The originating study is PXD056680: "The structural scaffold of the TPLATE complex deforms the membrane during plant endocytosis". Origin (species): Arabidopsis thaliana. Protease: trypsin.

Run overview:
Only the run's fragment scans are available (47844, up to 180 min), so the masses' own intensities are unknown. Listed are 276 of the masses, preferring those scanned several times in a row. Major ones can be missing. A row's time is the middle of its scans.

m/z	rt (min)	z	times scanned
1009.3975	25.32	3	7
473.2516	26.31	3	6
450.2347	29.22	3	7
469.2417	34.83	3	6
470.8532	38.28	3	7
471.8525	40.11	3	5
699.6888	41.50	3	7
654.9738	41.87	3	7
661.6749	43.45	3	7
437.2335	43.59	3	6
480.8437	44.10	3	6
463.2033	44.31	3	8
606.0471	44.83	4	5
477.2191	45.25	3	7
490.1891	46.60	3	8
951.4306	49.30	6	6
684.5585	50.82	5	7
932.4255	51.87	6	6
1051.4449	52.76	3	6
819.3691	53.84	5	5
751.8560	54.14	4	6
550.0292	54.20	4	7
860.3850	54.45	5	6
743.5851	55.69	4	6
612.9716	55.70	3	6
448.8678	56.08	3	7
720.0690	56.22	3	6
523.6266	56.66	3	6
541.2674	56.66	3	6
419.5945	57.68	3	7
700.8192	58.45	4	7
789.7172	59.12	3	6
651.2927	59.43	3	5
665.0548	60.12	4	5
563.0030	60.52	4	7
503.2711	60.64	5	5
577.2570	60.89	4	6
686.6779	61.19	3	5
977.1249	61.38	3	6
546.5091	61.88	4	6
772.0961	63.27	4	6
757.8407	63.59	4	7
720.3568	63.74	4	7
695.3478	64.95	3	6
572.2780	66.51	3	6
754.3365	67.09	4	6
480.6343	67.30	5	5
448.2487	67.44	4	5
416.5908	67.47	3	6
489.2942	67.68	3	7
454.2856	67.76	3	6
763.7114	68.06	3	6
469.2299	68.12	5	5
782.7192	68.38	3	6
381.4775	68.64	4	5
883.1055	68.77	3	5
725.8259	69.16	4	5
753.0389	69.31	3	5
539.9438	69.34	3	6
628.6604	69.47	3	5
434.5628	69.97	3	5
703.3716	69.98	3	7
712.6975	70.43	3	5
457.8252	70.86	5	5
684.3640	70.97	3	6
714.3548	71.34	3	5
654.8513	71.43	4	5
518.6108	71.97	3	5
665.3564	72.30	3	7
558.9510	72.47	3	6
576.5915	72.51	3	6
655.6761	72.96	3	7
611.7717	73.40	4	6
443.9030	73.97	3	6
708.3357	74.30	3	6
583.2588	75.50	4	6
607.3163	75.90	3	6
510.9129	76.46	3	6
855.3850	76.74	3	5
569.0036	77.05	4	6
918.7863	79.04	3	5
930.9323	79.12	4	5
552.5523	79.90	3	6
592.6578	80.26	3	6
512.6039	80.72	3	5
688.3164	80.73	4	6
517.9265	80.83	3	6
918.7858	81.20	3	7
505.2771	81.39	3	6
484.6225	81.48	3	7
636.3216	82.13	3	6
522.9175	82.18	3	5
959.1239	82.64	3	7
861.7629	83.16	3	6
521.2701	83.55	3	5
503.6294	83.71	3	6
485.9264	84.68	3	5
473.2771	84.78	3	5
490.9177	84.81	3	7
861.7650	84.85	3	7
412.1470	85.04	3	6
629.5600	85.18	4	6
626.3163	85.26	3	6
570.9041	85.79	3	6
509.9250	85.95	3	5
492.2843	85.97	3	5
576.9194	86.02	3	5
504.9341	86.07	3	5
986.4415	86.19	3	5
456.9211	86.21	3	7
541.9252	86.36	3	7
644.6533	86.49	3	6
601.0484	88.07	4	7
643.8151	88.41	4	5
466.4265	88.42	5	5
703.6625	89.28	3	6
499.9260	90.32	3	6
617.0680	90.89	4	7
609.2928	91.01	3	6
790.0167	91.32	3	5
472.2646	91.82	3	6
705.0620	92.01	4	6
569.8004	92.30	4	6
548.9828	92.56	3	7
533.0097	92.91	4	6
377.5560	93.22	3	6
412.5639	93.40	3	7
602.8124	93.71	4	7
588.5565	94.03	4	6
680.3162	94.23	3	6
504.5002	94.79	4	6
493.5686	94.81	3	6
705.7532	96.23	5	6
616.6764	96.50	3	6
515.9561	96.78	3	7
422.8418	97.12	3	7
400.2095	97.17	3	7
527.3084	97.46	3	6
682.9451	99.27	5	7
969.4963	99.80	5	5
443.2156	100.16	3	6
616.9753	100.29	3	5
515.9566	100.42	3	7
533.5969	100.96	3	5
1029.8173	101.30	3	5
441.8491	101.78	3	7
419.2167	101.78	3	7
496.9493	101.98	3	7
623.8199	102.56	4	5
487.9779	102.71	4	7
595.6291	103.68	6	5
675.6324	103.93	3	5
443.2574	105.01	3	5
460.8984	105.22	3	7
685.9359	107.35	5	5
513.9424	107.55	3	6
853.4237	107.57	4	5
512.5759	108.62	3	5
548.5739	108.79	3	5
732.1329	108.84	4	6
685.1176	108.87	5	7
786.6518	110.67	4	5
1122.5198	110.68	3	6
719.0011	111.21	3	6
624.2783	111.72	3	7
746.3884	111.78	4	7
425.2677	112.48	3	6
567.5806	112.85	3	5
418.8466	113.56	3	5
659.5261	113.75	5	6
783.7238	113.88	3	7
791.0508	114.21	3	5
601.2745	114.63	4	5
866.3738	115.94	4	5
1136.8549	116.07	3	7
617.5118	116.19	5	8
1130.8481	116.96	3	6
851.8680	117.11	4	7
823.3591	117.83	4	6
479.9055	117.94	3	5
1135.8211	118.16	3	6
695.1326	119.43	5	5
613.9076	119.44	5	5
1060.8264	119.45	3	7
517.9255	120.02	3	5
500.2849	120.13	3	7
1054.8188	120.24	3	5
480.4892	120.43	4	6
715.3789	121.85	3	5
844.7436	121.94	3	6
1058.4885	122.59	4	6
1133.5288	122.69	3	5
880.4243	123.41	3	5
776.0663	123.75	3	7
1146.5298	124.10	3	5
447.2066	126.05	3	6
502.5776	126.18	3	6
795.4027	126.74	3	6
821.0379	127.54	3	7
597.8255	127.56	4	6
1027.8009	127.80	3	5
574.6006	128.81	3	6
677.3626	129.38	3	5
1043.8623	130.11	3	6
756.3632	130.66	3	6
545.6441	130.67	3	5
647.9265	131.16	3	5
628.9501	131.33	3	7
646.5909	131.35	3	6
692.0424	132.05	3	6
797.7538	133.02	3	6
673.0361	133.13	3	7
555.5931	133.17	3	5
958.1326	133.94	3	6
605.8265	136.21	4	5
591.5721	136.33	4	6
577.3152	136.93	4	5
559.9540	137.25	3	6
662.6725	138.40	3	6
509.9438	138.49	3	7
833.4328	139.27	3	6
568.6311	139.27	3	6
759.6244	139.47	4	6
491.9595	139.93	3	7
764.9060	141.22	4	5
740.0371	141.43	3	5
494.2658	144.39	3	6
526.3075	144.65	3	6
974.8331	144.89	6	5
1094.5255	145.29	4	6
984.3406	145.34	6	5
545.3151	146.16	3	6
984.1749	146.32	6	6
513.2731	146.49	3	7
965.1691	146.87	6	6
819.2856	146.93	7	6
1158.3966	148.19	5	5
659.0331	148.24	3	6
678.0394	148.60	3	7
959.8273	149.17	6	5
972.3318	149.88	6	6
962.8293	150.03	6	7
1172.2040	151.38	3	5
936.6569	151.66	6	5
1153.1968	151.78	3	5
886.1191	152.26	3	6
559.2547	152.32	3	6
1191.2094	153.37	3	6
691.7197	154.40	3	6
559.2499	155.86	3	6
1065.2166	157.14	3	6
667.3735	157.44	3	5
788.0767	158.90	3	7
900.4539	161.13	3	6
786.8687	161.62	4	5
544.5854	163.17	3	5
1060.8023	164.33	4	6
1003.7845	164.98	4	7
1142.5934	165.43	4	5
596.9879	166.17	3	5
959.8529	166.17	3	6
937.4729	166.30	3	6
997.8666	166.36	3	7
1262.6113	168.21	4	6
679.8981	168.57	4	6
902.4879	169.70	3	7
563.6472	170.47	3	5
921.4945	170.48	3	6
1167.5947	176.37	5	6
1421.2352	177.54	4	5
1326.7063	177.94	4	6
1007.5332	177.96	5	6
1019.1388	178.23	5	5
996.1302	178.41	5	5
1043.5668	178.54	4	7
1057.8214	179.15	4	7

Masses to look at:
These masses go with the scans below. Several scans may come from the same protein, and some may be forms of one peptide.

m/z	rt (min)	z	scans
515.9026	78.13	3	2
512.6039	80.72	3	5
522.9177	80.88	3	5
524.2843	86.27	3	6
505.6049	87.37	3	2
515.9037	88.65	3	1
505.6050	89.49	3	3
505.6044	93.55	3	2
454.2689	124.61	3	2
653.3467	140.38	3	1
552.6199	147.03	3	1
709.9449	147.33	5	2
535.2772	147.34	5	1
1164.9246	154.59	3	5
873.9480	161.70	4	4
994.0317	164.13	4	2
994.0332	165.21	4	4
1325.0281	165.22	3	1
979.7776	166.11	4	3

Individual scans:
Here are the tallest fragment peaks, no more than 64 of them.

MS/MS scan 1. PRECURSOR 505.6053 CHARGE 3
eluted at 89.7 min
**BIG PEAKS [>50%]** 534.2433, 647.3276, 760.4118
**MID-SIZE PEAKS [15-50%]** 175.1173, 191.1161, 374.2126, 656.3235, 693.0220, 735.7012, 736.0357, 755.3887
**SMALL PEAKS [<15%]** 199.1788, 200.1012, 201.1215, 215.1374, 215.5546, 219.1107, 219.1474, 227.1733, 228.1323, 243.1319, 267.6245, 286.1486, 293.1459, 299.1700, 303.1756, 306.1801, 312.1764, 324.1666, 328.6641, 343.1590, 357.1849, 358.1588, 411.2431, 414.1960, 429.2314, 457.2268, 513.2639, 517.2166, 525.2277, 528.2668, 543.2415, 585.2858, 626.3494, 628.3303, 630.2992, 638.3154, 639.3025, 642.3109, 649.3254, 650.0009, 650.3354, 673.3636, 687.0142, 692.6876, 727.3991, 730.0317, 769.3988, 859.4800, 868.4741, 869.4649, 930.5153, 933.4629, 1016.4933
Proposed peptides:
#1 LQ[Deamidated]DVQAVLLC[Carbamidomethyl]AQR - 0.98
From: Protein TPLATE (TPLATE, F4J8D3)
Fragment assignments: 175.1173 (y1) | 303.1756 (y2) | 374.2126 (y3) | 534.2433 (y4) | 267.6245 (y4^2) | 647.3276 (y5) | 324.1666 (y5^2) | 760.4118 (y6) | 859.4800 (y7) | 930.5153 (y8) | 243.1319 (b2) | 358.1588 (b3) | 457.2268 (b4) | 585.2858 (b5) | 656.3235 (b6) | 755.3887 (b7) | 868.4741 (b8) | 286.1486 (y2-NH3) | 357.1849 (y3-NH3) | 517.2166 (y4-NH3) | 630.2992 (y5-NH3) | 628.3303 (y11-NH3^2) | 638.3154 (b6-H2O) | 215.1374 (a2) | 429.2314 (a4) | 727.3991 (a7) | 199.1788 (int(LL-CO)) | 200.1012 (int(QA)) | 227.1733 (int(LL)) | 228.1323 (int(VQ)) | 299.1700 (int(VQA)) | 343.1590 (int(DVQ)) | 414.1960 (int(DVQA))

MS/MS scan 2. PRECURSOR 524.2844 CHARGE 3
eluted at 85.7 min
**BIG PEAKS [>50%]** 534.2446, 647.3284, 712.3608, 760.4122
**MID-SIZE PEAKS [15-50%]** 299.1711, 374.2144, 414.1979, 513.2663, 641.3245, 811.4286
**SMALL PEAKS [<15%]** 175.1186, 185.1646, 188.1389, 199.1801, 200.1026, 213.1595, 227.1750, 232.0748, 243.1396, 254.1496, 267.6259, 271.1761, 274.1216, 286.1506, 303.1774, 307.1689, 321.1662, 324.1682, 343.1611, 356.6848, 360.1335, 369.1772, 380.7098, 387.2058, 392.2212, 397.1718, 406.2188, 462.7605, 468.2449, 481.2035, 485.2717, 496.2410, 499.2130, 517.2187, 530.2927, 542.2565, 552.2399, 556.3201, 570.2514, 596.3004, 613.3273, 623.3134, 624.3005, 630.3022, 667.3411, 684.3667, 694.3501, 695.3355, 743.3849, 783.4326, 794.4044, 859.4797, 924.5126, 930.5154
Against scan 1, the neutral mass is about 56.04 Da heavier. Shared peaks include that scan's y3, y4, y4^2, y5, y5^2, y6, y7 and y8. Shifted by that mass: that scan's b2 to 299.1711, b3 to 414.1979, b4 to 513.2663, b5 to 641.3245, b6 to 712.3608.
Proposed peptides:
#1 [Carbamidomethyl]-LQDVQAVLLC[Carbamidomethyl]AQR - 0.65
From: Protein TPLATE (TPLATE, F4J8D3), if the peptide is right
Fragment assignments: 175.1186 (y1) | 303.1774 (y2) | 374.2144 (y3) | 534.2446 (y4) | 267.6259 (y4^2) | 647.3284 (y5) | 324.1682 (y5^2) | 760.4122 (y6) | 380.7098 (y6^2) | 859.4797 (y7) | 930.5154 (y8) | 299.1711 (b2) | 414.1979 (b3) | 513.2663 (b4) | 641.3245 (b5) | 712.3608 (b6) | 811.4286 (b7) | 924.5126 (b8) | 286.1506 (y2-NH3) | 517.2187 (y4-NH3) | 630.3022 (y5-NH3) | 743.3849 (y6-NH3) | 397.1718 (b3-NH3) | 496.2410 (b4-NH3) | 623.3134 (b5-H2O) | 624.3005 (b5-NH3) | 694.3501 (b6-H2O) | 695.3355 (b6-NH3) | 794.4044 (b7-NH3) | 271.1761 (a2) | 485.2717 (a4) | 613.3273 (a5) | 684.3667 (a6) | 783.4326 (a7) | 185.1646 (int(VL-CO)) | 199.1801 (int(LL-CO)) | 200.1026 (int(QA)) | 213.1595 (int(VL)) | 227.1750 (int(LL)) | 232.0748 (int(C[Carbamidomethyl]A)) | 274.1216 (int(LC[Carbamidomethyl])) | 343.1611 (int(QDV)) | 360.1335 (int(C[Carbamidomethyl]AQ)) | 387.2058 (int(LLC[Carbamidomethyl]))

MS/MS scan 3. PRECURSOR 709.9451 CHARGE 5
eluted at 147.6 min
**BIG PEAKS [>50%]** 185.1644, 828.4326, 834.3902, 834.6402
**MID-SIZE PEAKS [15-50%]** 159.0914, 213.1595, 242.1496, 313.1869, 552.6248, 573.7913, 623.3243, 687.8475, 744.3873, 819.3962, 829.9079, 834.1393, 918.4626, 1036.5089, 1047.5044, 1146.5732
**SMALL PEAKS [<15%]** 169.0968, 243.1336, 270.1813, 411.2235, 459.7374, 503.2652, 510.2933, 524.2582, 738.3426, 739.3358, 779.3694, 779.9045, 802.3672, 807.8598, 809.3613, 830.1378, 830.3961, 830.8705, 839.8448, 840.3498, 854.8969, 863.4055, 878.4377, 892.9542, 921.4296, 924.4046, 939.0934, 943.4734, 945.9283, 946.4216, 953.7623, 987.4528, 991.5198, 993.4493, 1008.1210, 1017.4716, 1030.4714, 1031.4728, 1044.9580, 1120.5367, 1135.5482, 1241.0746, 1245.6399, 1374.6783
Proposed peptides: unidentified

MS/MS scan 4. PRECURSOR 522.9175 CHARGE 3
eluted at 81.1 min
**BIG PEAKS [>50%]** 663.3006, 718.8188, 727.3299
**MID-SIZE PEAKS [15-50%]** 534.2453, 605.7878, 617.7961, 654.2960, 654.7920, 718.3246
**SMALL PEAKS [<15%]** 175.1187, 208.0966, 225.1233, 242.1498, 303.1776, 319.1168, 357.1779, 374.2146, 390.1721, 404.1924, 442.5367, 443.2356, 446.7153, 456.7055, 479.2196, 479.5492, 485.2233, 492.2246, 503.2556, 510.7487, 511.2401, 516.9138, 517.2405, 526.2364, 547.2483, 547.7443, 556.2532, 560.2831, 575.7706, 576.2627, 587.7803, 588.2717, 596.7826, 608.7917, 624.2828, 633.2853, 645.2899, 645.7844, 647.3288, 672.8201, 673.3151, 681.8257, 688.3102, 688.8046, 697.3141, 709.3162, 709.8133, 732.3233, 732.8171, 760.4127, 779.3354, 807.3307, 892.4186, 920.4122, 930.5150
Proposed peptides: unassigned

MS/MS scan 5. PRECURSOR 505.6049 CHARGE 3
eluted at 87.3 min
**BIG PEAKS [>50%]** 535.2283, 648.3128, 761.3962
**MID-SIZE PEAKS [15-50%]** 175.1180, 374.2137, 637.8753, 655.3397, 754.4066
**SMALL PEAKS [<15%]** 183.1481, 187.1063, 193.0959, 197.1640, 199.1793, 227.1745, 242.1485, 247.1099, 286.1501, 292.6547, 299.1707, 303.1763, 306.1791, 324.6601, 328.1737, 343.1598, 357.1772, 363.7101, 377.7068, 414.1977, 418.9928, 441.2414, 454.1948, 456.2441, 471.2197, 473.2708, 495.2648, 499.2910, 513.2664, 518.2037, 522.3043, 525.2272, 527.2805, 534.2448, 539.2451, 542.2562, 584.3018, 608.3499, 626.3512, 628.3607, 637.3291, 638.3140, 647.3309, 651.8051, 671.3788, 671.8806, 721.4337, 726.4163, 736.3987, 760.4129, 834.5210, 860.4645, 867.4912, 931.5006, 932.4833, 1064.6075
Proposed peptides:
#1 LQDVQAVLLC[Carbamidomethyl]AQ[Deamidated]R - 0.50
From: Protein TPLATE (TPLATE, F4J8D3), if the peptide is right
Fragment assignments: 175.1180 (y1) | 535.2283 (y4) | 648.3128 (y5) | 324.6601 (y5^2) | 761.3962 (y6) | 860.4645 (y7) | 931.5006 (y8) | 637.3291 (y11^2) | 242.1485 (b2) | 357.1772 (b3) | 456.2441 (b4) | 584.3018 (b5) | 655.3397 (b6) | 754.4066 (b7) | 867.4912 (b8) | 286.1501 (y2-H2O) | 518.2037 (y4-NH3) | 638.3140 (b6-NH3) | 736.3987 (b7-H2O) | 726.4163 (a7) | 199.1793 (int(LL-CO)) | 227.1745 (int(LL)) | 299.1707 (int(VQA)) | 343.1598 (int(QDV)) | 414.1977 (int(DVQA)) | 471.2197 (int(QDVQ))

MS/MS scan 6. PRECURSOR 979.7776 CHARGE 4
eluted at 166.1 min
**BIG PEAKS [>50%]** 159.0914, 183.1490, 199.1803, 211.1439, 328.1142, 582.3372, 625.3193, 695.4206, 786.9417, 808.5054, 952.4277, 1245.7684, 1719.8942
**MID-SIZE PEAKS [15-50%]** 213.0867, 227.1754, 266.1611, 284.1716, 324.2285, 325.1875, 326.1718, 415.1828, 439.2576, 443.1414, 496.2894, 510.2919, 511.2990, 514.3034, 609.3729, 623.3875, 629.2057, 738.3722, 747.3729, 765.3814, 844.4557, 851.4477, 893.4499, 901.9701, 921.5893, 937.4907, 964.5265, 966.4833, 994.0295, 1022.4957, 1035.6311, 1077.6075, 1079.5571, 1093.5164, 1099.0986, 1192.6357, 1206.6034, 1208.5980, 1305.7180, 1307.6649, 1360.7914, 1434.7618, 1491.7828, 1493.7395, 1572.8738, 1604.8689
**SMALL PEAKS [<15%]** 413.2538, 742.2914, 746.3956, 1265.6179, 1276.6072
Proposed peptides:
#1 LIWTIAEHIDLEGLDPLLADDPDDPLNIIIANIHK - 0.99
From: Protein TPLATE (TPLATE, F4J8D3)
Fragment assignments: 284.1716 (y2) | 511.2990 (y4) | 582.3372 (y5) | 695.4206 (y6) | 808.5054 (y7) | 921.5893 (y8) | 1035.6311 (y9) | 1245.7684 (y11) | 623.3875 (y11^2) | 1360.7914 (y12) | 1572.8738 (y14) | 786.9417 (y14^2) | 844.4557 (y15^2) | 901.9701 (y16^2) | 937.4907 (y17^2) | 994.0295 (y18^2) | 1099.0986 (y20^2) | 227.1754 (b2) | 413.2538 (b3) | 514.3034 (b4) | 964.5265 (b8) | 1077.6075 (b9) | 1192.6357 (b10) | 1305.7180 (b11) | 1434.7618 (b12) | 1491.7828 (b13) | 746.3956 (b13^2) | 1604.8689 (b14) | 1719.8942 (b15) | 266.1611 (y2-H2O) | 893.4499 (y16-NH3^2) | 496.2894 (b4-H2O) | 609.3729 (b5-H2O) | 851.4477 (b15-H2O^2) | 199.1803 (a2) | 183.1490 (int(PL-CO)) | 211.1439 (int(PL)) | 213.0867 (int(DP)) | 324.2285 (int(PLL)) | 325.1875 (int(PLN)) | 326.1718 (int(LDP)) | 328.1142 (int(DDP)) | 415.1828 (int(DLEG)) | 439.2576 (int(LDPL)) | 443.1414 (int(DDPD)) | 510.2919 (int(PLLAD)) | 625.3193 (int(PLLADD)) | 159.0914 (imm(W))

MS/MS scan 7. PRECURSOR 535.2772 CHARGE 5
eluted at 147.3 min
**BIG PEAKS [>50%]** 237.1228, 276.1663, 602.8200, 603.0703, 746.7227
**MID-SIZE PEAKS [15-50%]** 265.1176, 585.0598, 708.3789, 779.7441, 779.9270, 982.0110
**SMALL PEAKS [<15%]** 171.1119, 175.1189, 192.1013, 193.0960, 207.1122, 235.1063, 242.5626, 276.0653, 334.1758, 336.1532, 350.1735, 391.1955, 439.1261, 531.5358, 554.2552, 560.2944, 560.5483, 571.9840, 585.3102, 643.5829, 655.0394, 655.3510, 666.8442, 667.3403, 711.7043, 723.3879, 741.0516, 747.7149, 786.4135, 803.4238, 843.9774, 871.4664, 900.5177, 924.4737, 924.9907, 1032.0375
Proposed peptides:
#1 TYAVDC[Carbamidomethyl]YLKLLVRLC[Carbamidomethyl]HIYDTR - 0.99
From: Protein TPLATE (TPLATE, F4J8D3)
Fragment assignments: 175.1189 (y1) | 276.1663 (y2) | 391.1955 (y3) | 554.2552 (y4) | 667.3403 (y5) | 334.1758 (y5^2) | 666.8442 (y10^2) | 723.3879 (y11^2) | 779.9270 (y12^2) | 843.9774 (y13^2) | 900.5177 (y14^2) | 655.0394 (y15^3) | 708.3789 (y16^3) | 746.7227 (y17^3) | 779.7441 (y18^3) | 803.4238 (y19^3) | 265.1176 (b2) | 336.1532 (b3) | 237.1228 (a2) | 171.1119 (int(AV)) | 207.1122 (int(YA-CO)) | 235.1063 (int(YA)) | 276.0653 (int(DC[Carbamidomethyl])) | 439.1261 (int(DC[Carbamidomethyl]Y))

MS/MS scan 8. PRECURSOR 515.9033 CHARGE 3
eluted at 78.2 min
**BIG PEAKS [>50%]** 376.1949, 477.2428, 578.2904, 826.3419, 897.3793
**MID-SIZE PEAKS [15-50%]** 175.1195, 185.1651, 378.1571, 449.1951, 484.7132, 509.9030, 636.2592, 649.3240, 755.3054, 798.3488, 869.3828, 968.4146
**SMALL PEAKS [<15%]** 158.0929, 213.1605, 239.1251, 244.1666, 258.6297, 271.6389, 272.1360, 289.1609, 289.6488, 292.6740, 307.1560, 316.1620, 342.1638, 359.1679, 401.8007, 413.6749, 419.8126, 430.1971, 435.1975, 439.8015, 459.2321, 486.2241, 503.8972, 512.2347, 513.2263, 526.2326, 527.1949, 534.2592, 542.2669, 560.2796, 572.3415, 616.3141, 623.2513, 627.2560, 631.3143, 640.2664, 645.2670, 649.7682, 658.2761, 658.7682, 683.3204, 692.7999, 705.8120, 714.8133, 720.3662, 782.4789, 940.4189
Proposed peptides:
#1 VLFNLDAAATTSNR with an iron(III) ion in place of three protons (+52.911 Da); the site is not settled - 0.90
From: Protein TPLATE (TPLATE, F4J8D3)
Fragment assignments: 175.1195 (y1) | 289.1609 (y2) | 376.1949 (y3) | 477.2428 (y4) | 239.1251 (y4^2) | 578.2904 (y5) | 289.6488 (y5^2) | 649.3240 (y6) | 720.3662 (y7) | 213.1605 (b2) | 968.4146 (b9) | 158.0929 (y1-NH3) | 272.1360 (y2-NH3) | 359.1679 (y3-NH3) | 459.2321 (y4-H2O) | 560.2796 (y5-H2O) | 631.3143 (y6-H2O) | 316.1620 (y6-H2O^2) | 714.8133 (y13-H2O^2) | 185.1651 (a2) | 940.4189 (a9) | 509.9030 (precursor-H2O^3)

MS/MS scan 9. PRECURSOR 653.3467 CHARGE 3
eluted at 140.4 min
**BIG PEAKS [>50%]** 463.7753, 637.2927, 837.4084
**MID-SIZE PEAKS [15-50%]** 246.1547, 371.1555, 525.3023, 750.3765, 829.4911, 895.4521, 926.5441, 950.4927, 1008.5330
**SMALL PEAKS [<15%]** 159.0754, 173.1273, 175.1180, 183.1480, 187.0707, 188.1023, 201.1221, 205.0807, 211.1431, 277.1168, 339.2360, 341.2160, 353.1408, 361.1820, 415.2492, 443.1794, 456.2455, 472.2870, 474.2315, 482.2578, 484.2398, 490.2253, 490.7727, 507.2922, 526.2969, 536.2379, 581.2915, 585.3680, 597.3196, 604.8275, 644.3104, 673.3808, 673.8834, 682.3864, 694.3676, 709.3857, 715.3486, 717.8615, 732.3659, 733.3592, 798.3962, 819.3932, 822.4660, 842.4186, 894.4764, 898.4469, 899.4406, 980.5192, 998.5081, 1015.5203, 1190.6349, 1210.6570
Proposed peptides:
#1 GQ[Deamidated]KPLPGTDIISLFEDAR - 0.98
From: Protein TPLATE (TPLATE, F4J8D3)
Fragment assignments: 175.1180 (y1) | 246.1547 (y2) | 361.1820 (y3) | 490.2253 (y4) | 637.2927 (y5) | 750.3765 (y6) | 837.4084 (y7) | 950.4927 (y8) | 187.0707 (b2) | 525.3023 (b5) | 895.4521 (b9) | 1008.5330 (b10) | 604.8275 (b12^2) | 732.3659 (y6-H2O) | 819.3932 (y7-H2O) | 581.2915 (y10-NH3^2) | 507.2922 (b5-H2O) | 1190.6349 (b12-H2O) | 159.0754 (a2) | 173.1273 (int(IS-CO)) | 183.1480 (int(PL-CO)) | 201.1221 (int(IS)) | 211.1431 (int(PL)) | 277.1168 (int(FE)) | 339.2360 (int(KPL)) | 371.1555 (int(PGTD)) | 484.2398 (int(PGTDI)) | 597.3196 (int(PGTDII))

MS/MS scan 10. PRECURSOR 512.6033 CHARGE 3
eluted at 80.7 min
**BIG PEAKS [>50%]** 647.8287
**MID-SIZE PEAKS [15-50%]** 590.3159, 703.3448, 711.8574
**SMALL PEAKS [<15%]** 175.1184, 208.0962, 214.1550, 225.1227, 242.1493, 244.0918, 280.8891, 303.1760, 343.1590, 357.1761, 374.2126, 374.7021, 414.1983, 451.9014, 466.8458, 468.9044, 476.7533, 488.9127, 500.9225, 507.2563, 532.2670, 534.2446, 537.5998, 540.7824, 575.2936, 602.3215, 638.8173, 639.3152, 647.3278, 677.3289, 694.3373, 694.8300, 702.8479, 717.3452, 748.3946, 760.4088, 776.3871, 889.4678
Proposed peptides: unknown

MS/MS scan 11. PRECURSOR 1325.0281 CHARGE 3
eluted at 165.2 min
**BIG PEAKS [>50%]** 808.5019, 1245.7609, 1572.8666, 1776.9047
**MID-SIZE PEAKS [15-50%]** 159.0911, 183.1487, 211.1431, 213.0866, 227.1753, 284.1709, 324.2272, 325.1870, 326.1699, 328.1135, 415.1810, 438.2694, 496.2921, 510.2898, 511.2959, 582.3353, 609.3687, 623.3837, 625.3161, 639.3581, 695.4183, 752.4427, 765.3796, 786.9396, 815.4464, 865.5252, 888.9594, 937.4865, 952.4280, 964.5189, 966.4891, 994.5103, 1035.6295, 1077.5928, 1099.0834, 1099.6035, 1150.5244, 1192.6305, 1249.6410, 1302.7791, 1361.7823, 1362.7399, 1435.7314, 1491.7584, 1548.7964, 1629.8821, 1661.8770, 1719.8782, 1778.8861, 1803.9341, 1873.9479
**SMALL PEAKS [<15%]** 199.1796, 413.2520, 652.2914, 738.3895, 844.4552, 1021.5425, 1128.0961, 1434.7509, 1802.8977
Proposed peptides:
#1 LIWTIAEH[Carbamidomethyl]IDLEGLDPLLADDPDDPLNIIIANIHK - 0.25
#2 LIWTIAEHID[Carbamidomethyl]LEGLDPLLADDPDDPLNIIIANIHK - 0.25
#3 LIWTIAEHIDLE[Carbamidomethyl]GLDPLLADDPDDPLNIIIANIHK - 0.15
#4 LIWTIAE[Carbamidomethyl]HIDLEGLDPLLADDPDDPLNIIIANIHK - 0.05
Too few site-determining ions to place the modification firmly.
From: Protein TPLATE (TPLATE, F4J8D3), if the peptide is right
Fragment assignments under the best match: 284.1709 (y2) | 511.2959 (y4) | 582.3353 (y5) | 695.4183 (y6) | 808.5019 (y7) | 1035.6295 (y9) | 1245.7609 (y11) | 623.3837 (y11^2) | 1572.8666 (y14) | 786.9396 (y14^2) | 844.4552 (y15^2) | 1802.8977 (y16) | 1099.0834 (y20^2) | 227.1753 (b2) | 413.2520 (b3) | 1021.5425 (b8) | 1249.6410 (b10) | 1362.7399 (b11) | 1491.7584 (b12) | 1548.7964 (b13) | 1661.8770 (b14) | 1776.9047 (b15) | 888.9594 (b15^2) | 1873.9479 (b16) | 937.4865 (b16^2) | 496.2921 (b4-H2O) | 609.3687 (b5-H2O) | 199.1796 (a2) | 183.1487 (int(PL-CO)) | 211.1431 (int(PL)) | 213.0866 (int(DP)) | 324.2272 (int(PLL)) | 325.1870 (int(PLN)) | 326.1699 (int(LDP)) | 328.1135 (int(DDP)) | 415.1810 (int(DLEG)) | 438.2694 (int(PLNI)) | 510.2898 (int(PLLAD)) | 625.3161 (int(PLLADD)) | 652.2914 (int(PDDPLN)) | 159.0911 (imm(W))

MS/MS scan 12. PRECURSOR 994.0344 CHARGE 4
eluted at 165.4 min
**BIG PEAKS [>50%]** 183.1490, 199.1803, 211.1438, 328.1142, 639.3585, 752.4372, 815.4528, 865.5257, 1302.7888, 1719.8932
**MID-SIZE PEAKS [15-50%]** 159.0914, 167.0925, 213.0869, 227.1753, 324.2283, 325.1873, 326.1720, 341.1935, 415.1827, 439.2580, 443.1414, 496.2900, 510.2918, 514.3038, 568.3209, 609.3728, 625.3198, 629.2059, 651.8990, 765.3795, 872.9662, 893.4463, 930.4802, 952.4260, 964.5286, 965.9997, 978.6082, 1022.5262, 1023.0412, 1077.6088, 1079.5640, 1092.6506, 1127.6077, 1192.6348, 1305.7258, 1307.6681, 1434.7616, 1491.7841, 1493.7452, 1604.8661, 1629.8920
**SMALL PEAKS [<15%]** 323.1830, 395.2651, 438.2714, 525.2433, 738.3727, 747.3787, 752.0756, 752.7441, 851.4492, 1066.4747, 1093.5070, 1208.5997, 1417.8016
Relative to scan 6, this peptide measures about 57.03 Da heavier. Recurring here: scan 6's b8, b9, b10, b11, b12, b13, b14 and b15. Moved by the same mass: scan 6's y2 to 341.1935, y4 to 568.3209, y5 to 639.3585, y6 to 752.4372, y7 to 865.5257.
Proposed peptides:
#1 LIWTIAEHIDLEGLDPLLADDPDDPLNIIIANIH[Carbamidomethyl]K - 0.75
From: Protein TPLATE (TPLATE, F4J8D3), if the peptide is right
Fragment assignments: 341.1935 (y2) | 568.3209 (y4) | 639.3585 (y5) | 752.4372 (y6) | 865.5257 (y7) | 978.6082 (y8) | 1092.6506 (y9) | 1302.7888 (y11) | 651.8990 (y11^2) | 1629.8920 (y14) | 815.4528 (y14^2) | 872.9662 (y15^2) | 930.4802 (y16^2) | 965.9997 (y17^2) | 1127.6077 (y20^2) | 752.0756 (y20^3) | 227.1753 (b2) | 514.3038 (b4) | 964.5286 (b8) | 1077.6088 (b9) | 1192.6348 (b10) | 1305.7258 (b11) | 1434.7616 (b12) | 1491.7841 (b13) | 1604.8661 (b14) | 1719.8932 (b15) | 323.1830 (y2-H2O) | 496.2900 (b4-H2O) | 609.3728 (b5-H2O) | 851.4492 (b15-H2O^2) | 199.1803 (a2) | 183.1490 (int(PL-CO)) | 211.1438 (int(PL)) | 213.0869 (int(DP)) | 324.2283 (int(PLL)) | 325.1873 (int(PLN)) | 326.1720 (int(LDP)) | 328.1142 (int(DDP)) | 395.2651 (int(PLLA)) | 415.1827 (int(DLEG)) | 438.2714 (int(PLNI)) | 439.2580 (int(LDPL)) | 443.1414 (int(DDPD)) | 510.2918 (int(PLLAD)) | 625.3198 (int(PLLADD)) | 159.0914 (imm(W))

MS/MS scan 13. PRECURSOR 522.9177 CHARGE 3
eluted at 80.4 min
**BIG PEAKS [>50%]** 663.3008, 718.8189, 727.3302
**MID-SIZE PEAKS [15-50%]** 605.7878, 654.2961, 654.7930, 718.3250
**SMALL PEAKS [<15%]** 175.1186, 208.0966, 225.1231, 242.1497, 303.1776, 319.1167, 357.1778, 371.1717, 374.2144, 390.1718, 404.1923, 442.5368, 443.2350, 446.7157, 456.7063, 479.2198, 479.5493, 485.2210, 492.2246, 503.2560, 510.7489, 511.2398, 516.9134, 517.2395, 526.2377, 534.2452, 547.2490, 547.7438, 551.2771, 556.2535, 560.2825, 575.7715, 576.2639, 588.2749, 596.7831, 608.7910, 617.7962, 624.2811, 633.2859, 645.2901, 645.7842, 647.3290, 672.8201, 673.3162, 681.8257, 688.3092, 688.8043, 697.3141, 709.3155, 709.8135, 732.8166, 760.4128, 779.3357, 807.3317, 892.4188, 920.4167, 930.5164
Proposed peptides: not identified

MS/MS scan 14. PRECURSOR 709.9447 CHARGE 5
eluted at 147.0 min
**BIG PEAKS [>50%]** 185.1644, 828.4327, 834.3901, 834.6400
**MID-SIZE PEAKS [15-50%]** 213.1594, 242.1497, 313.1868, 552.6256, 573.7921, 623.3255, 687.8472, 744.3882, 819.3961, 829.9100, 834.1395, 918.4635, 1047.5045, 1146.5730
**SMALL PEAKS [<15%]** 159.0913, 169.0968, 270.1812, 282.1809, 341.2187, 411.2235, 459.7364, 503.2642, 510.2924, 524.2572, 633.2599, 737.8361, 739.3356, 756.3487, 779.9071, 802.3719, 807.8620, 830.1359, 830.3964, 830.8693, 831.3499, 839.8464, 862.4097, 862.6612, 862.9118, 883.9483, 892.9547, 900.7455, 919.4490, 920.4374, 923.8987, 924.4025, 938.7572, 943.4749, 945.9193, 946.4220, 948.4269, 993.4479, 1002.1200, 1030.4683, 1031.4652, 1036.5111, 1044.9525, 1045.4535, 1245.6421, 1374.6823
Proposed peptides: no peptide assigned

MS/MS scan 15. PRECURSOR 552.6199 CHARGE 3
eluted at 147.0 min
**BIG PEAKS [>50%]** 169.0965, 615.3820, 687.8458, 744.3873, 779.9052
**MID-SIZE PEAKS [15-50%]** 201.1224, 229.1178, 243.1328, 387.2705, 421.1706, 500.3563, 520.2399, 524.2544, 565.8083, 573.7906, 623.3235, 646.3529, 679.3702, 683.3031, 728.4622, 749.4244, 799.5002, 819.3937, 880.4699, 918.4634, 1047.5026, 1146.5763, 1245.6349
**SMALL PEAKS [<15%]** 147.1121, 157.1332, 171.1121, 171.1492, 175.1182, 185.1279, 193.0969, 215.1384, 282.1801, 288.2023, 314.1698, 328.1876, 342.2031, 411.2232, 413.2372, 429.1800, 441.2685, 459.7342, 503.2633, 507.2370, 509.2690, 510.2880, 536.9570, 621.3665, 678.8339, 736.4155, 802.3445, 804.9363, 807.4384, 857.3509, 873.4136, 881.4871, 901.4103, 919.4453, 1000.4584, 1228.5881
Proposed peptides:
#1 PALEVVEVC[Carbamidomethyl]RPC[Carbamidomethyl]VK - 0.90
From: Protein TPLATE (TPLATE, F4J8D3)
Fragment assignments: 147.1121 (y1) | 503.2633 (y4) | 819.3937 (y6) | 918.4634 (y7) | 459.7342 (y7^2) | 1047.5026 (y8) | 524.2544 (y8^2) | 1146.5763 (y9) | 573.7906 (y9^2) | 1245.6349 (y10) | 623.3235 (y10^2) | 687.8458 (y11^2) | 744.3873 (y12^2) | 779.9052 (y13^2) | 169.0965 (b2) | 282.1801 (b3) | 411.2232 (b4) | 510.2880 (b5) | 678.8339 (y11-H2O^2) | 157.1332 (int(AL-CO)) | 185.1279 (int(AL)) | 201.1224 (int(EV-CO)) | 215.1384 (int(LE-CO)) | 229.1178 (int(EV)) | 243.1328 (int(LE)) | 314.1698 (int(ALE)) | 328.1876 (int(EVV)) | 342.2031 (int(LEV)) | 413.2372 (int(ALEV)) | 441.2685 (int(LEVV))

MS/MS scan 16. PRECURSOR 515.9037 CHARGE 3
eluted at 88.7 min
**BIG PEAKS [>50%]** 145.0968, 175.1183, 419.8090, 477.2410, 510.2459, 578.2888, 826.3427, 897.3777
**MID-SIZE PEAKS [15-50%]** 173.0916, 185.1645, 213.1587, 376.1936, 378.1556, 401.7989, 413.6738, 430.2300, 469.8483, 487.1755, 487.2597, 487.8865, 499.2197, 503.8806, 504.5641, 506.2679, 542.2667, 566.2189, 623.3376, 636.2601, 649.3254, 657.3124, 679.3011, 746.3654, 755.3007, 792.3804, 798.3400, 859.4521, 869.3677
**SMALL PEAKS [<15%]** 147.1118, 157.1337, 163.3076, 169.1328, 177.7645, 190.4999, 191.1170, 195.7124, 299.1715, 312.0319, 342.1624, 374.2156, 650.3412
The same precursor as scan 8, but 10 min later. Shared peaks include scan 8's b2, y1, y3, y4, y5 and y6.
Proposed peptides:
#1 VLFNLDAAATTSNR, carrying an iron(III) ion in place of three protons (+52.911 Da) at an undetermined site - 0.90
From: Protein TPLATE (TPLATE, F4J8D3)
Fragment assignments: 175.1183 (y1) | 376.1936 (y3) | 477.2410 (y4) | 578.2888 (y5) | 649.3254 (y6) | 213.1587 (b2) | 755.3007 (b6) | 826.3427 (b7) | 897.3777 (b8) | 185.1645 (a2) | 798.3400 (a7) | 869.3677 (a8)

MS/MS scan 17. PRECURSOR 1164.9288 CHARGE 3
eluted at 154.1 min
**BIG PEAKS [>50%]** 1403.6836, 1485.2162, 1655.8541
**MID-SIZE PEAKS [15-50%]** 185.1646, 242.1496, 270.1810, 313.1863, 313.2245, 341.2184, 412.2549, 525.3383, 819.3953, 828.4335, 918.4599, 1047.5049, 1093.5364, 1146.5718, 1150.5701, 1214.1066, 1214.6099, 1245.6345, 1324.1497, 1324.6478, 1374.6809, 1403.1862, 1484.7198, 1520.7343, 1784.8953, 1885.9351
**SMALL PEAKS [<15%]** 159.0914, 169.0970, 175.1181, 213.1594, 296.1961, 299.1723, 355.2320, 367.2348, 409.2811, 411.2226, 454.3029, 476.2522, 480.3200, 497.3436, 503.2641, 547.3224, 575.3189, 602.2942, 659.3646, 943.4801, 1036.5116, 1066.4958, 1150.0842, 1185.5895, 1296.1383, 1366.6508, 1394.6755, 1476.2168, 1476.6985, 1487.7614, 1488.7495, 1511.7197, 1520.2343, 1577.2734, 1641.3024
Compared with scan 15, the neutral mass is about 1836.93 Da heavier. The peaks in common include scan 15's y4, y6, y7, y8, y9 and y10.
Proposed peptides:
#1 VIGALAYGTGYGALNWTEPALEVVEVC[Carbamidomethyl]RPC[Carbamidomethyl]VK - 0.99
From: Protein TPLATE (TPLATE, F4J8D3)
Fragment assignments: 503.2641 (y4) | 659.3646 (y5) | 819.3953 (y6) | 918.4599 (y7) | 1047.5049 (y8) | 1146.5718 (y9) | 1245.6345 (y10) | 1374.6809 (y11) | 1487.7614 (y12) | 1655.8541 (y14) | 828.4335 (y14^2) | 1784.8953 (y15) | 1885.9351 (y16) | 943.4801 (y16^2) | 1036.5116 (y17^2) | 1093.5364 (y18^2) | 1150.0842 (y19^2) | 1185.5895 (y20^2) | 1214.1066 (y21^2) | 1324.1497 (y23^2) | 1403.1862 (y25^2) | 1484.7198 (y26^2) | 1520.2343 (y27^2) | 213.1594 (b2) | 270.1810 (b3) | 341.2184 (b4) | 454.3029 (b5) | 525.3383 (b6) | 1394.6755 (y25-NH3^2) | 1476.2168 (y26-NH3^2) | 1511.7197 (y27-NH3^2) | 185.1646 (a2) | 313.2245 (a4) | 497.3436 (a6) | 169.0970 (int(PA)) | 242.1496 (int(IGA)) | 299.1723 (int(ALN)) | 313.1863 (int(GALA)) | 355.2320 (int(IGAL)) | 411.2226 (int(EPAL)) | 159.0914 (imm(W)) | 1214.6099 (y21^2+i) | 1324.6478 (y23^2+i) | 1403.6836 (y25^2+i) | 1485.2162 (y26^2+i) | 1520.7343 (y27^2+i)

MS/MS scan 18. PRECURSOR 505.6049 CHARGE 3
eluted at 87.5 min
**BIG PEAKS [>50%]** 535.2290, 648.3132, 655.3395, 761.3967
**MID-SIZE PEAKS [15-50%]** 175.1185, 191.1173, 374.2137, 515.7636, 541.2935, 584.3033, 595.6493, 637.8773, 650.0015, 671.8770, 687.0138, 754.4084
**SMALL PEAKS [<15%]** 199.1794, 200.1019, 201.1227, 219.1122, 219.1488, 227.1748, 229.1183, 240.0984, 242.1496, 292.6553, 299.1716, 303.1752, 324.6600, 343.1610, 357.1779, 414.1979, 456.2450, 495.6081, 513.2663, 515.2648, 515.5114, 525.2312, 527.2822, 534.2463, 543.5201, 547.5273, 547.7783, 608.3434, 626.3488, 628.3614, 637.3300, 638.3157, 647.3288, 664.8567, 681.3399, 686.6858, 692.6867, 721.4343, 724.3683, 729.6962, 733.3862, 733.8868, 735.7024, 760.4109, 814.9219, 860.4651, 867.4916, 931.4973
Proposed peptides:
#1 LQDVQAVLLC[Carbamidomethyl]AQ[Deamidated]R - 0.65
From: Protein TPLATE (TPLATE, F4J8D3), if the peptide is right
Fragment assignments: 175.1185 (y1) | 535.2290 (y4) | 648.3132 (y5) | 324.6600 (y5^2) | 761.3967 (y6) | 860.4651 (y7) | 931.4973 (y8) | 637.3300 (y11^2) | 242.1496 (b2) | 357.1779 (b3) | 456.2450 (b4) | 584.3033 (b5) | 655.3395 (b6) | 754.4084 (b7) | 867.4916 (b8) | 638.3157 (b6-NH3) | 199.1794 (int(LL-CO)) | 200.1019 (int(QA)) | 227.1748 (int(LL)) | 299.1716 (int(VQA)) | 343.1610 (int(QDV)) | 414.1979 (int(DVQA))

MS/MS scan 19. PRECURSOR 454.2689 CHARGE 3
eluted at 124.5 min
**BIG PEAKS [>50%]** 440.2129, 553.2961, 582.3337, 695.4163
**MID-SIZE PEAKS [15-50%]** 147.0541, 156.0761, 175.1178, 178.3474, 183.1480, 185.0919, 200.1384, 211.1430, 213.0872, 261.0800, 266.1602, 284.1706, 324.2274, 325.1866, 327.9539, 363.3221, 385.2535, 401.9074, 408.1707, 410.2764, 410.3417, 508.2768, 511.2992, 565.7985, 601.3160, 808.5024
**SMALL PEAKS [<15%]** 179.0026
Compared with scan 6, the neutral mass is about 2555.30 Da lighter. The peaks in common include scan 6's y2, y4, y5, y6 and y7.
Proposed peptides:
#1 DPLNIIIANIHK - 0.99
From: Protein TPLATE (TPLATE, F4J8D3)
Fragment assignments: 284.1706 (y2) | 511.2992 (y4) | 582.3337 (y5) | 695.4163 (y6) | 808.5024 (y7) | 213.0872 (b2) | 440.2129 (b4) | 553.2961 (b5) | 266.1602 (y2-H2O) | 185.0919 (a2) | 183.1480 (int(PL-CO)) | 211.1430 (int(PL)) | 325.1866 (int(PLN))

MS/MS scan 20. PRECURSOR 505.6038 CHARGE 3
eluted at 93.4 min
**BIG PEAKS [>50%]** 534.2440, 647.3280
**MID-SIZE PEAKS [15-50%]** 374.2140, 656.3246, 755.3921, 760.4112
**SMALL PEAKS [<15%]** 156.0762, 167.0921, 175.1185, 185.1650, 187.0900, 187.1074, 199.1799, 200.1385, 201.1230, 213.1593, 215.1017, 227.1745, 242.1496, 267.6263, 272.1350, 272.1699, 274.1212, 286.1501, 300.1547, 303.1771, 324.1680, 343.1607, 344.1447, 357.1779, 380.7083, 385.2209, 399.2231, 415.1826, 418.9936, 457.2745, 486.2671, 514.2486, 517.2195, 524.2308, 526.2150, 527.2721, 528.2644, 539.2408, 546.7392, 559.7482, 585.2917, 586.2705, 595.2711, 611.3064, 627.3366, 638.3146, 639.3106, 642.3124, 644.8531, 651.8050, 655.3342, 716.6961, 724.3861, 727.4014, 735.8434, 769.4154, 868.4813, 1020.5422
The same precursor as scan 1, but 4 min later. A modification may sit on another residue here, which would move the fragments between the two sites. Recurring here: scan 1's y1, y2, y3, y4, y4^2, y5, y5^2 and y6.
Proposed peptides:
#1 LQDVQ[Deamidated]AVLLC[Carbamidomethyl]AQR - 0.98
From: Protein TPLATE (TPLATE, F4J8D3)
Fragment assignments: 175.1185 (y1) | 303.1771 (y2) | 374.2140 (y3) | 534.2440 (y4) | 267.6263 (y4^2) | 647.3280 (y5) | 324.1680 (y5^2) | 760.4112 (y6) | 380.7083 (y6^2) | 242.1496 (b2) | 357.1779 (b3) | 585.2917 (b5) | 656.3246 (b6) | 755.3921 (b7) | 868.4813 (b8) | 286.1501 (y2-NH3) | 517.2195 (y4-NH3) | 638.3146 (b6-H2O) | 727.4014 (a7) | 185.1650 (int(VL-CO)) | 187.1074 (int(DV-CO)) | 199.1799 (int(LL-CO)) | 213.1593 (int(VL)) | 215.1017 (int(DV)) | 227.1745 (int(LL)) | 274.1212 (int(LC[Carbamidomethyl])) | 300.1547 (int(VQ[Deamidated]A)) | 343.1607 (int(QDV)) | 344.1447 (int(DVQ[Deamidated])) | 399.2231 (int(VQ[Deamidated]AV)) | 415.1826 (int(DVQ[Deamidated]A))

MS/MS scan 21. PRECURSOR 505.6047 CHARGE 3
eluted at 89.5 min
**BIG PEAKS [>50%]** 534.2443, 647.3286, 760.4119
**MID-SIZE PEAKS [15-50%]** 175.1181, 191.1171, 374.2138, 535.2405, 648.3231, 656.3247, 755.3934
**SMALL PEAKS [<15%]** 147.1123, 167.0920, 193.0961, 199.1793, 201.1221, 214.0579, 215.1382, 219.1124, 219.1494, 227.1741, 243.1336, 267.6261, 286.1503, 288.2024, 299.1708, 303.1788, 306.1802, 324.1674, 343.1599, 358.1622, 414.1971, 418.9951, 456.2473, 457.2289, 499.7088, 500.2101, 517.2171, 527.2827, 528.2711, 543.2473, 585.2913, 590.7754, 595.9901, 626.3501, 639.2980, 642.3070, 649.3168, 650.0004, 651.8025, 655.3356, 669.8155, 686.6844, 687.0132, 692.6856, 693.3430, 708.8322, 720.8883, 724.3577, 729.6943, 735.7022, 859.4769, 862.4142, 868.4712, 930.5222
Same precursor as scan 1 and at about the same time. Shared peaks include scan 1's y3, y4, y4^2, y5, y5^2, y6, y7 and y8.
Proposed peptides:
#1 LQ[Deamidated]DVQAVLLC[Carbamidomethyl]AQR - 0.98
From: Protein TPLATE (TPLATE, F4J8D3)
Fragment assignments: 175.1181 (y1) | 303.1788 (y2) | 374.2138 (y3) | 534.2443 (y4) | 267.6261 (y4^2) | 647.3286 (y5) | 324.1674 (y5^2) | 760.4119 (y6) | 859.4769 (y7) | 930.5222 (y8) | 243.1336 (b2) | 358.1622 (b3) | 457.2289 (b4) | 585.2913 (b5) | 656.3247 (b6) | 755.3934 (b7) | 868.4712 (b8) | 286.1503 (y2-NH3) | 517.2171 (y4-NH3) | 639.2980 (b6-NH3) | 215.1382 (a2) | 199.1793 (int(LL-CO)) | 227.1741 (int(LL)) | 299.1708 (int(VQA)) | 343.1599 (int(DVQ)) | 414.1971 (int(DVQA))

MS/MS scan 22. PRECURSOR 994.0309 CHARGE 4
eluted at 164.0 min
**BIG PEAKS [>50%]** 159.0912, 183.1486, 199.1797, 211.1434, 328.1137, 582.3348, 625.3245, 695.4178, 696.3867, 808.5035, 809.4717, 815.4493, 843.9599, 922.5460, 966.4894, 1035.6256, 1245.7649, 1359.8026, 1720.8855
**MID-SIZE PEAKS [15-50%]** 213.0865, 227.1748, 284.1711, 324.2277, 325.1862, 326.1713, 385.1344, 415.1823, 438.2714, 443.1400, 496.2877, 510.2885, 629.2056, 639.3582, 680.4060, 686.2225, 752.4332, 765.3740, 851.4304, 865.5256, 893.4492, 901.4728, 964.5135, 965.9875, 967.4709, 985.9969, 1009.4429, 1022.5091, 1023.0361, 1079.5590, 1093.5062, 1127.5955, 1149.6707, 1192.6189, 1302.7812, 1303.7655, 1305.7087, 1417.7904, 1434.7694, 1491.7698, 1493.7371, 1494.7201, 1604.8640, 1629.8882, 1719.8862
Proposed peptides:
#1 LIWTIAEHIDLEGLDPLLADDPDD[Carbamidomethyl]PLNIIIANIHK - 0.50
#2 LIWTIAEHIDLEGLDPLLADDPD[Carbamidomethyl]DPLNIIIANIHK - 0.20
Too few site-determining ions to place the modification firmly.
From: Protein TPLATE (TPLATE, F4J8D3), if the peptide is right
Fragment assignments under the best match: 284.1711 (y2) | 582.3348 (y5) | 695.4178 (y6) | 808.5035 (y7) | 1035.6256 (y9) | 1245.7649 (y11) | 1417.7904 (y12) | 1629.8882 (y14) | 815.4493 (y14^2) | 965.9875 (y17^2) | 1127.5955 (y20^2) | 227.1748 (b2) | 964.5135 (b8) | 1192.6189 (b10) | 1305.7087 (b11) | 1434.7694 (b12) | 1491.7698 (b13) | 1604.8640 (b14) | 1719.8862 (b15) | 496.2877 (b4-H2O) | 680.4060 (b6-H2O) | 851.4304 (b15-H2O^2) | 199.1797 (a2) | 183.1486 (int(PL-CO)) | 211.1434 (int(PL)) | 213.0865 (int(DP)) | 324.2277 (int(PLL)) | 325.1862 (int(PLN)) | 326.1713 (int(LDP)) | 328.1137 (int(DDP)) | 385.1344 (int(PDD[Carbamidomethyl])) | 415.1823 (int(DLEG)) | 438.2714 (int(PLNI)) | 443.1400 (int(DDPD)) | 510.2885 (int(PLLAD)) | 159.0912 (imm(W)) | 966.4894 (y17^2+i) | 1720.8855 (b15+i)

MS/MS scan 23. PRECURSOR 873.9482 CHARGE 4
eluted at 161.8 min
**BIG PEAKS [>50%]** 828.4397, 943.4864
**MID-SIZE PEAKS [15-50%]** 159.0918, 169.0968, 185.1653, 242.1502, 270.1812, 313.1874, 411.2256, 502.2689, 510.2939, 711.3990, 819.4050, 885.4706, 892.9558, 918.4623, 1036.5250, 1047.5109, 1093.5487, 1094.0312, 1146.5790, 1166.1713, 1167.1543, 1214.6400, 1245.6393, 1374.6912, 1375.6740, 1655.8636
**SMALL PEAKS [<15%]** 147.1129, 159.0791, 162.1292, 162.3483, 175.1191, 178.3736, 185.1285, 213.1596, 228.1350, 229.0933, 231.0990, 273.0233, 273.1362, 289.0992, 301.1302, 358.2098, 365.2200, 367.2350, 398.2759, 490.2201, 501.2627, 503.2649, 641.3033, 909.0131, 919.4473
The same neutral mass as scan 17, at another charge, but 8 min later. The peaks in common include that scan's y9, y10, y11, y14, y14^2, y16^2, y17^2 and y18^2.
Proposed peptides:
#1 VIGALAYGTGYGALNWTEPALEVVEVC[Carbamidomethyl]RPC[Carbamidomethyl]VK - 0.90
From: Protein TPLATE (TPLATE, F4J8D3)
Fragment assignments: 147.1129 (y1) | 503.2649 (y4) | 819.4050 (y6) | 918.4623 (y7) | 1047.5109 (y8) | 1146.5790 (y9) | 1245.6393 (y10) | 1374.6912 (y11) | 1655.8636 (y14) | 828.4397 (y14^2) | 892.9558 (y15^2) | 943.4864 (y16^2) | 1036.5250 (y17^2) | 1093.5487 (y18^2) | 213.1596 (b2) | 270.1812 (b3) | 885.4706 (b10-H2O) | 185.1653 (a2) | 169.0968 (int(PA)) | 185.1285 (int(AL)) | 228.1350 (int(LN)) | 231.0990 (int(TE)) | 242.1502 (int(IGA)) | 273.1362 (int(NW-CO)) | 301.1302 (int(NW)) | 313.1874 (int(GALA)) | 411.2256 (int(EPAL)) | 510.2939 (int(PALEV)) | 159.0918 (imm(W))

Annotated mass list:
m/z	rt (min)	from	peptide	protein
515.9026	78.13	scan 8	VLFNLDAAATTSNR + an iron(III) ion in place of three protons (+52.911 Da) (site open)	TPLATE
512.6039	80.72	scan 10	unknown	-
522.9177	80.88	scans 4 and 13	unknown	-
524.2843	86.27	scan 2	[Carbamidomethyl]-LQDVQAVLLC[Carbamidomethyl]AQR (uncertain)	TPLATE, if the peptide is right
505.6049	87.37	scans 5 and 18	LQDVQAVLLC[Carbamidomethyl]AQ[Deamidated]R (uncertain)	TPLATE, if the peptide is right
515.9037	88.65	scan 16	VLFNLDAAATTSNR and an iron(III) ion in place of three protons (+52.911 Da), position not fixed by the fragments	TPLATE
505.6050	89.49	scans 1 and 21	LQ[Deamidated]DVQAVLLC[Carbamidomethyl]AQR	TPLATE
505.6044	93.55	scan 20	LQDVQ[Deamidated]AVLLC[Carbamidomethyl]AQR	TPLATE
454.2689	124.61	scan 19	DPLNIIIANIHK	TPLATE
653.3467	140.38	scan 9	GQ[Deamidated]KPLPGTDIISLFEDAR	TPLATE
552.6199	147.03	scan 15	PALEVVEVC[Carbamidomethyl]RPC[Carbamidomethyl]VK	TPLATE
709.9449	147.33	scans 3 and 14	unknown	-
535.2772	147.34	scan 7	TYAVDC[Carbamidomethyl]YLKLLVRLC[Carbamidomethyl]HIYDTR	TPLATE
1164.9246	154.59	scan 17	VIGALAYGTGYGALNWTEPALEVVEVC[Carbamidomethyl]RPC[Carbamidomethyl]VK	TPLATE
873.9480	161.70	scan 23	VIGALAYGTGYGALNWTEPALEVVEVC[Carbamidomethyl]RPC[Carbamidomethyl]VK	TPLATE
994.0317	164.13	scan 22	LIWTIAEHIDLEGLDPLLADDPDD[Carbamidomethyl]PLNIIIANIHK (only a guess)	TPLATE, if the peptide is right
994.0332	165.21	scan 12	LIWTIAEHIDLEGLDPLLADDPDDPLNIIIANIH[Carbamidomethyl]K (uncertain)	TPLATE, if the peptide is right
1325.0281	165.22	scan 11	LIWTIAEH[Carbamidomethyl]IDLEGLDPLLADDPDDPLNIIIANIHK (only a guess)	TPLATE, if the peptide is right
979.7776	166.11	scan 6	LIWTIAEHIDLEGLDPLLADDPDDPLNIIIANIHK	TPLATE

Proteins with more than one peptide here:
- Scans 1, 6, 7, 8, 9, 15, 16, 17, 19, 20, 21 and 23: 8 peptides of Protein TPLATE (TPLATE, F4J8D3). These scans cover residues 423-440, 485-516, 523-543 and 587-648 of its 1176 residues. Scans 2, 5, 11, 12, 18 and 22 may belong here too.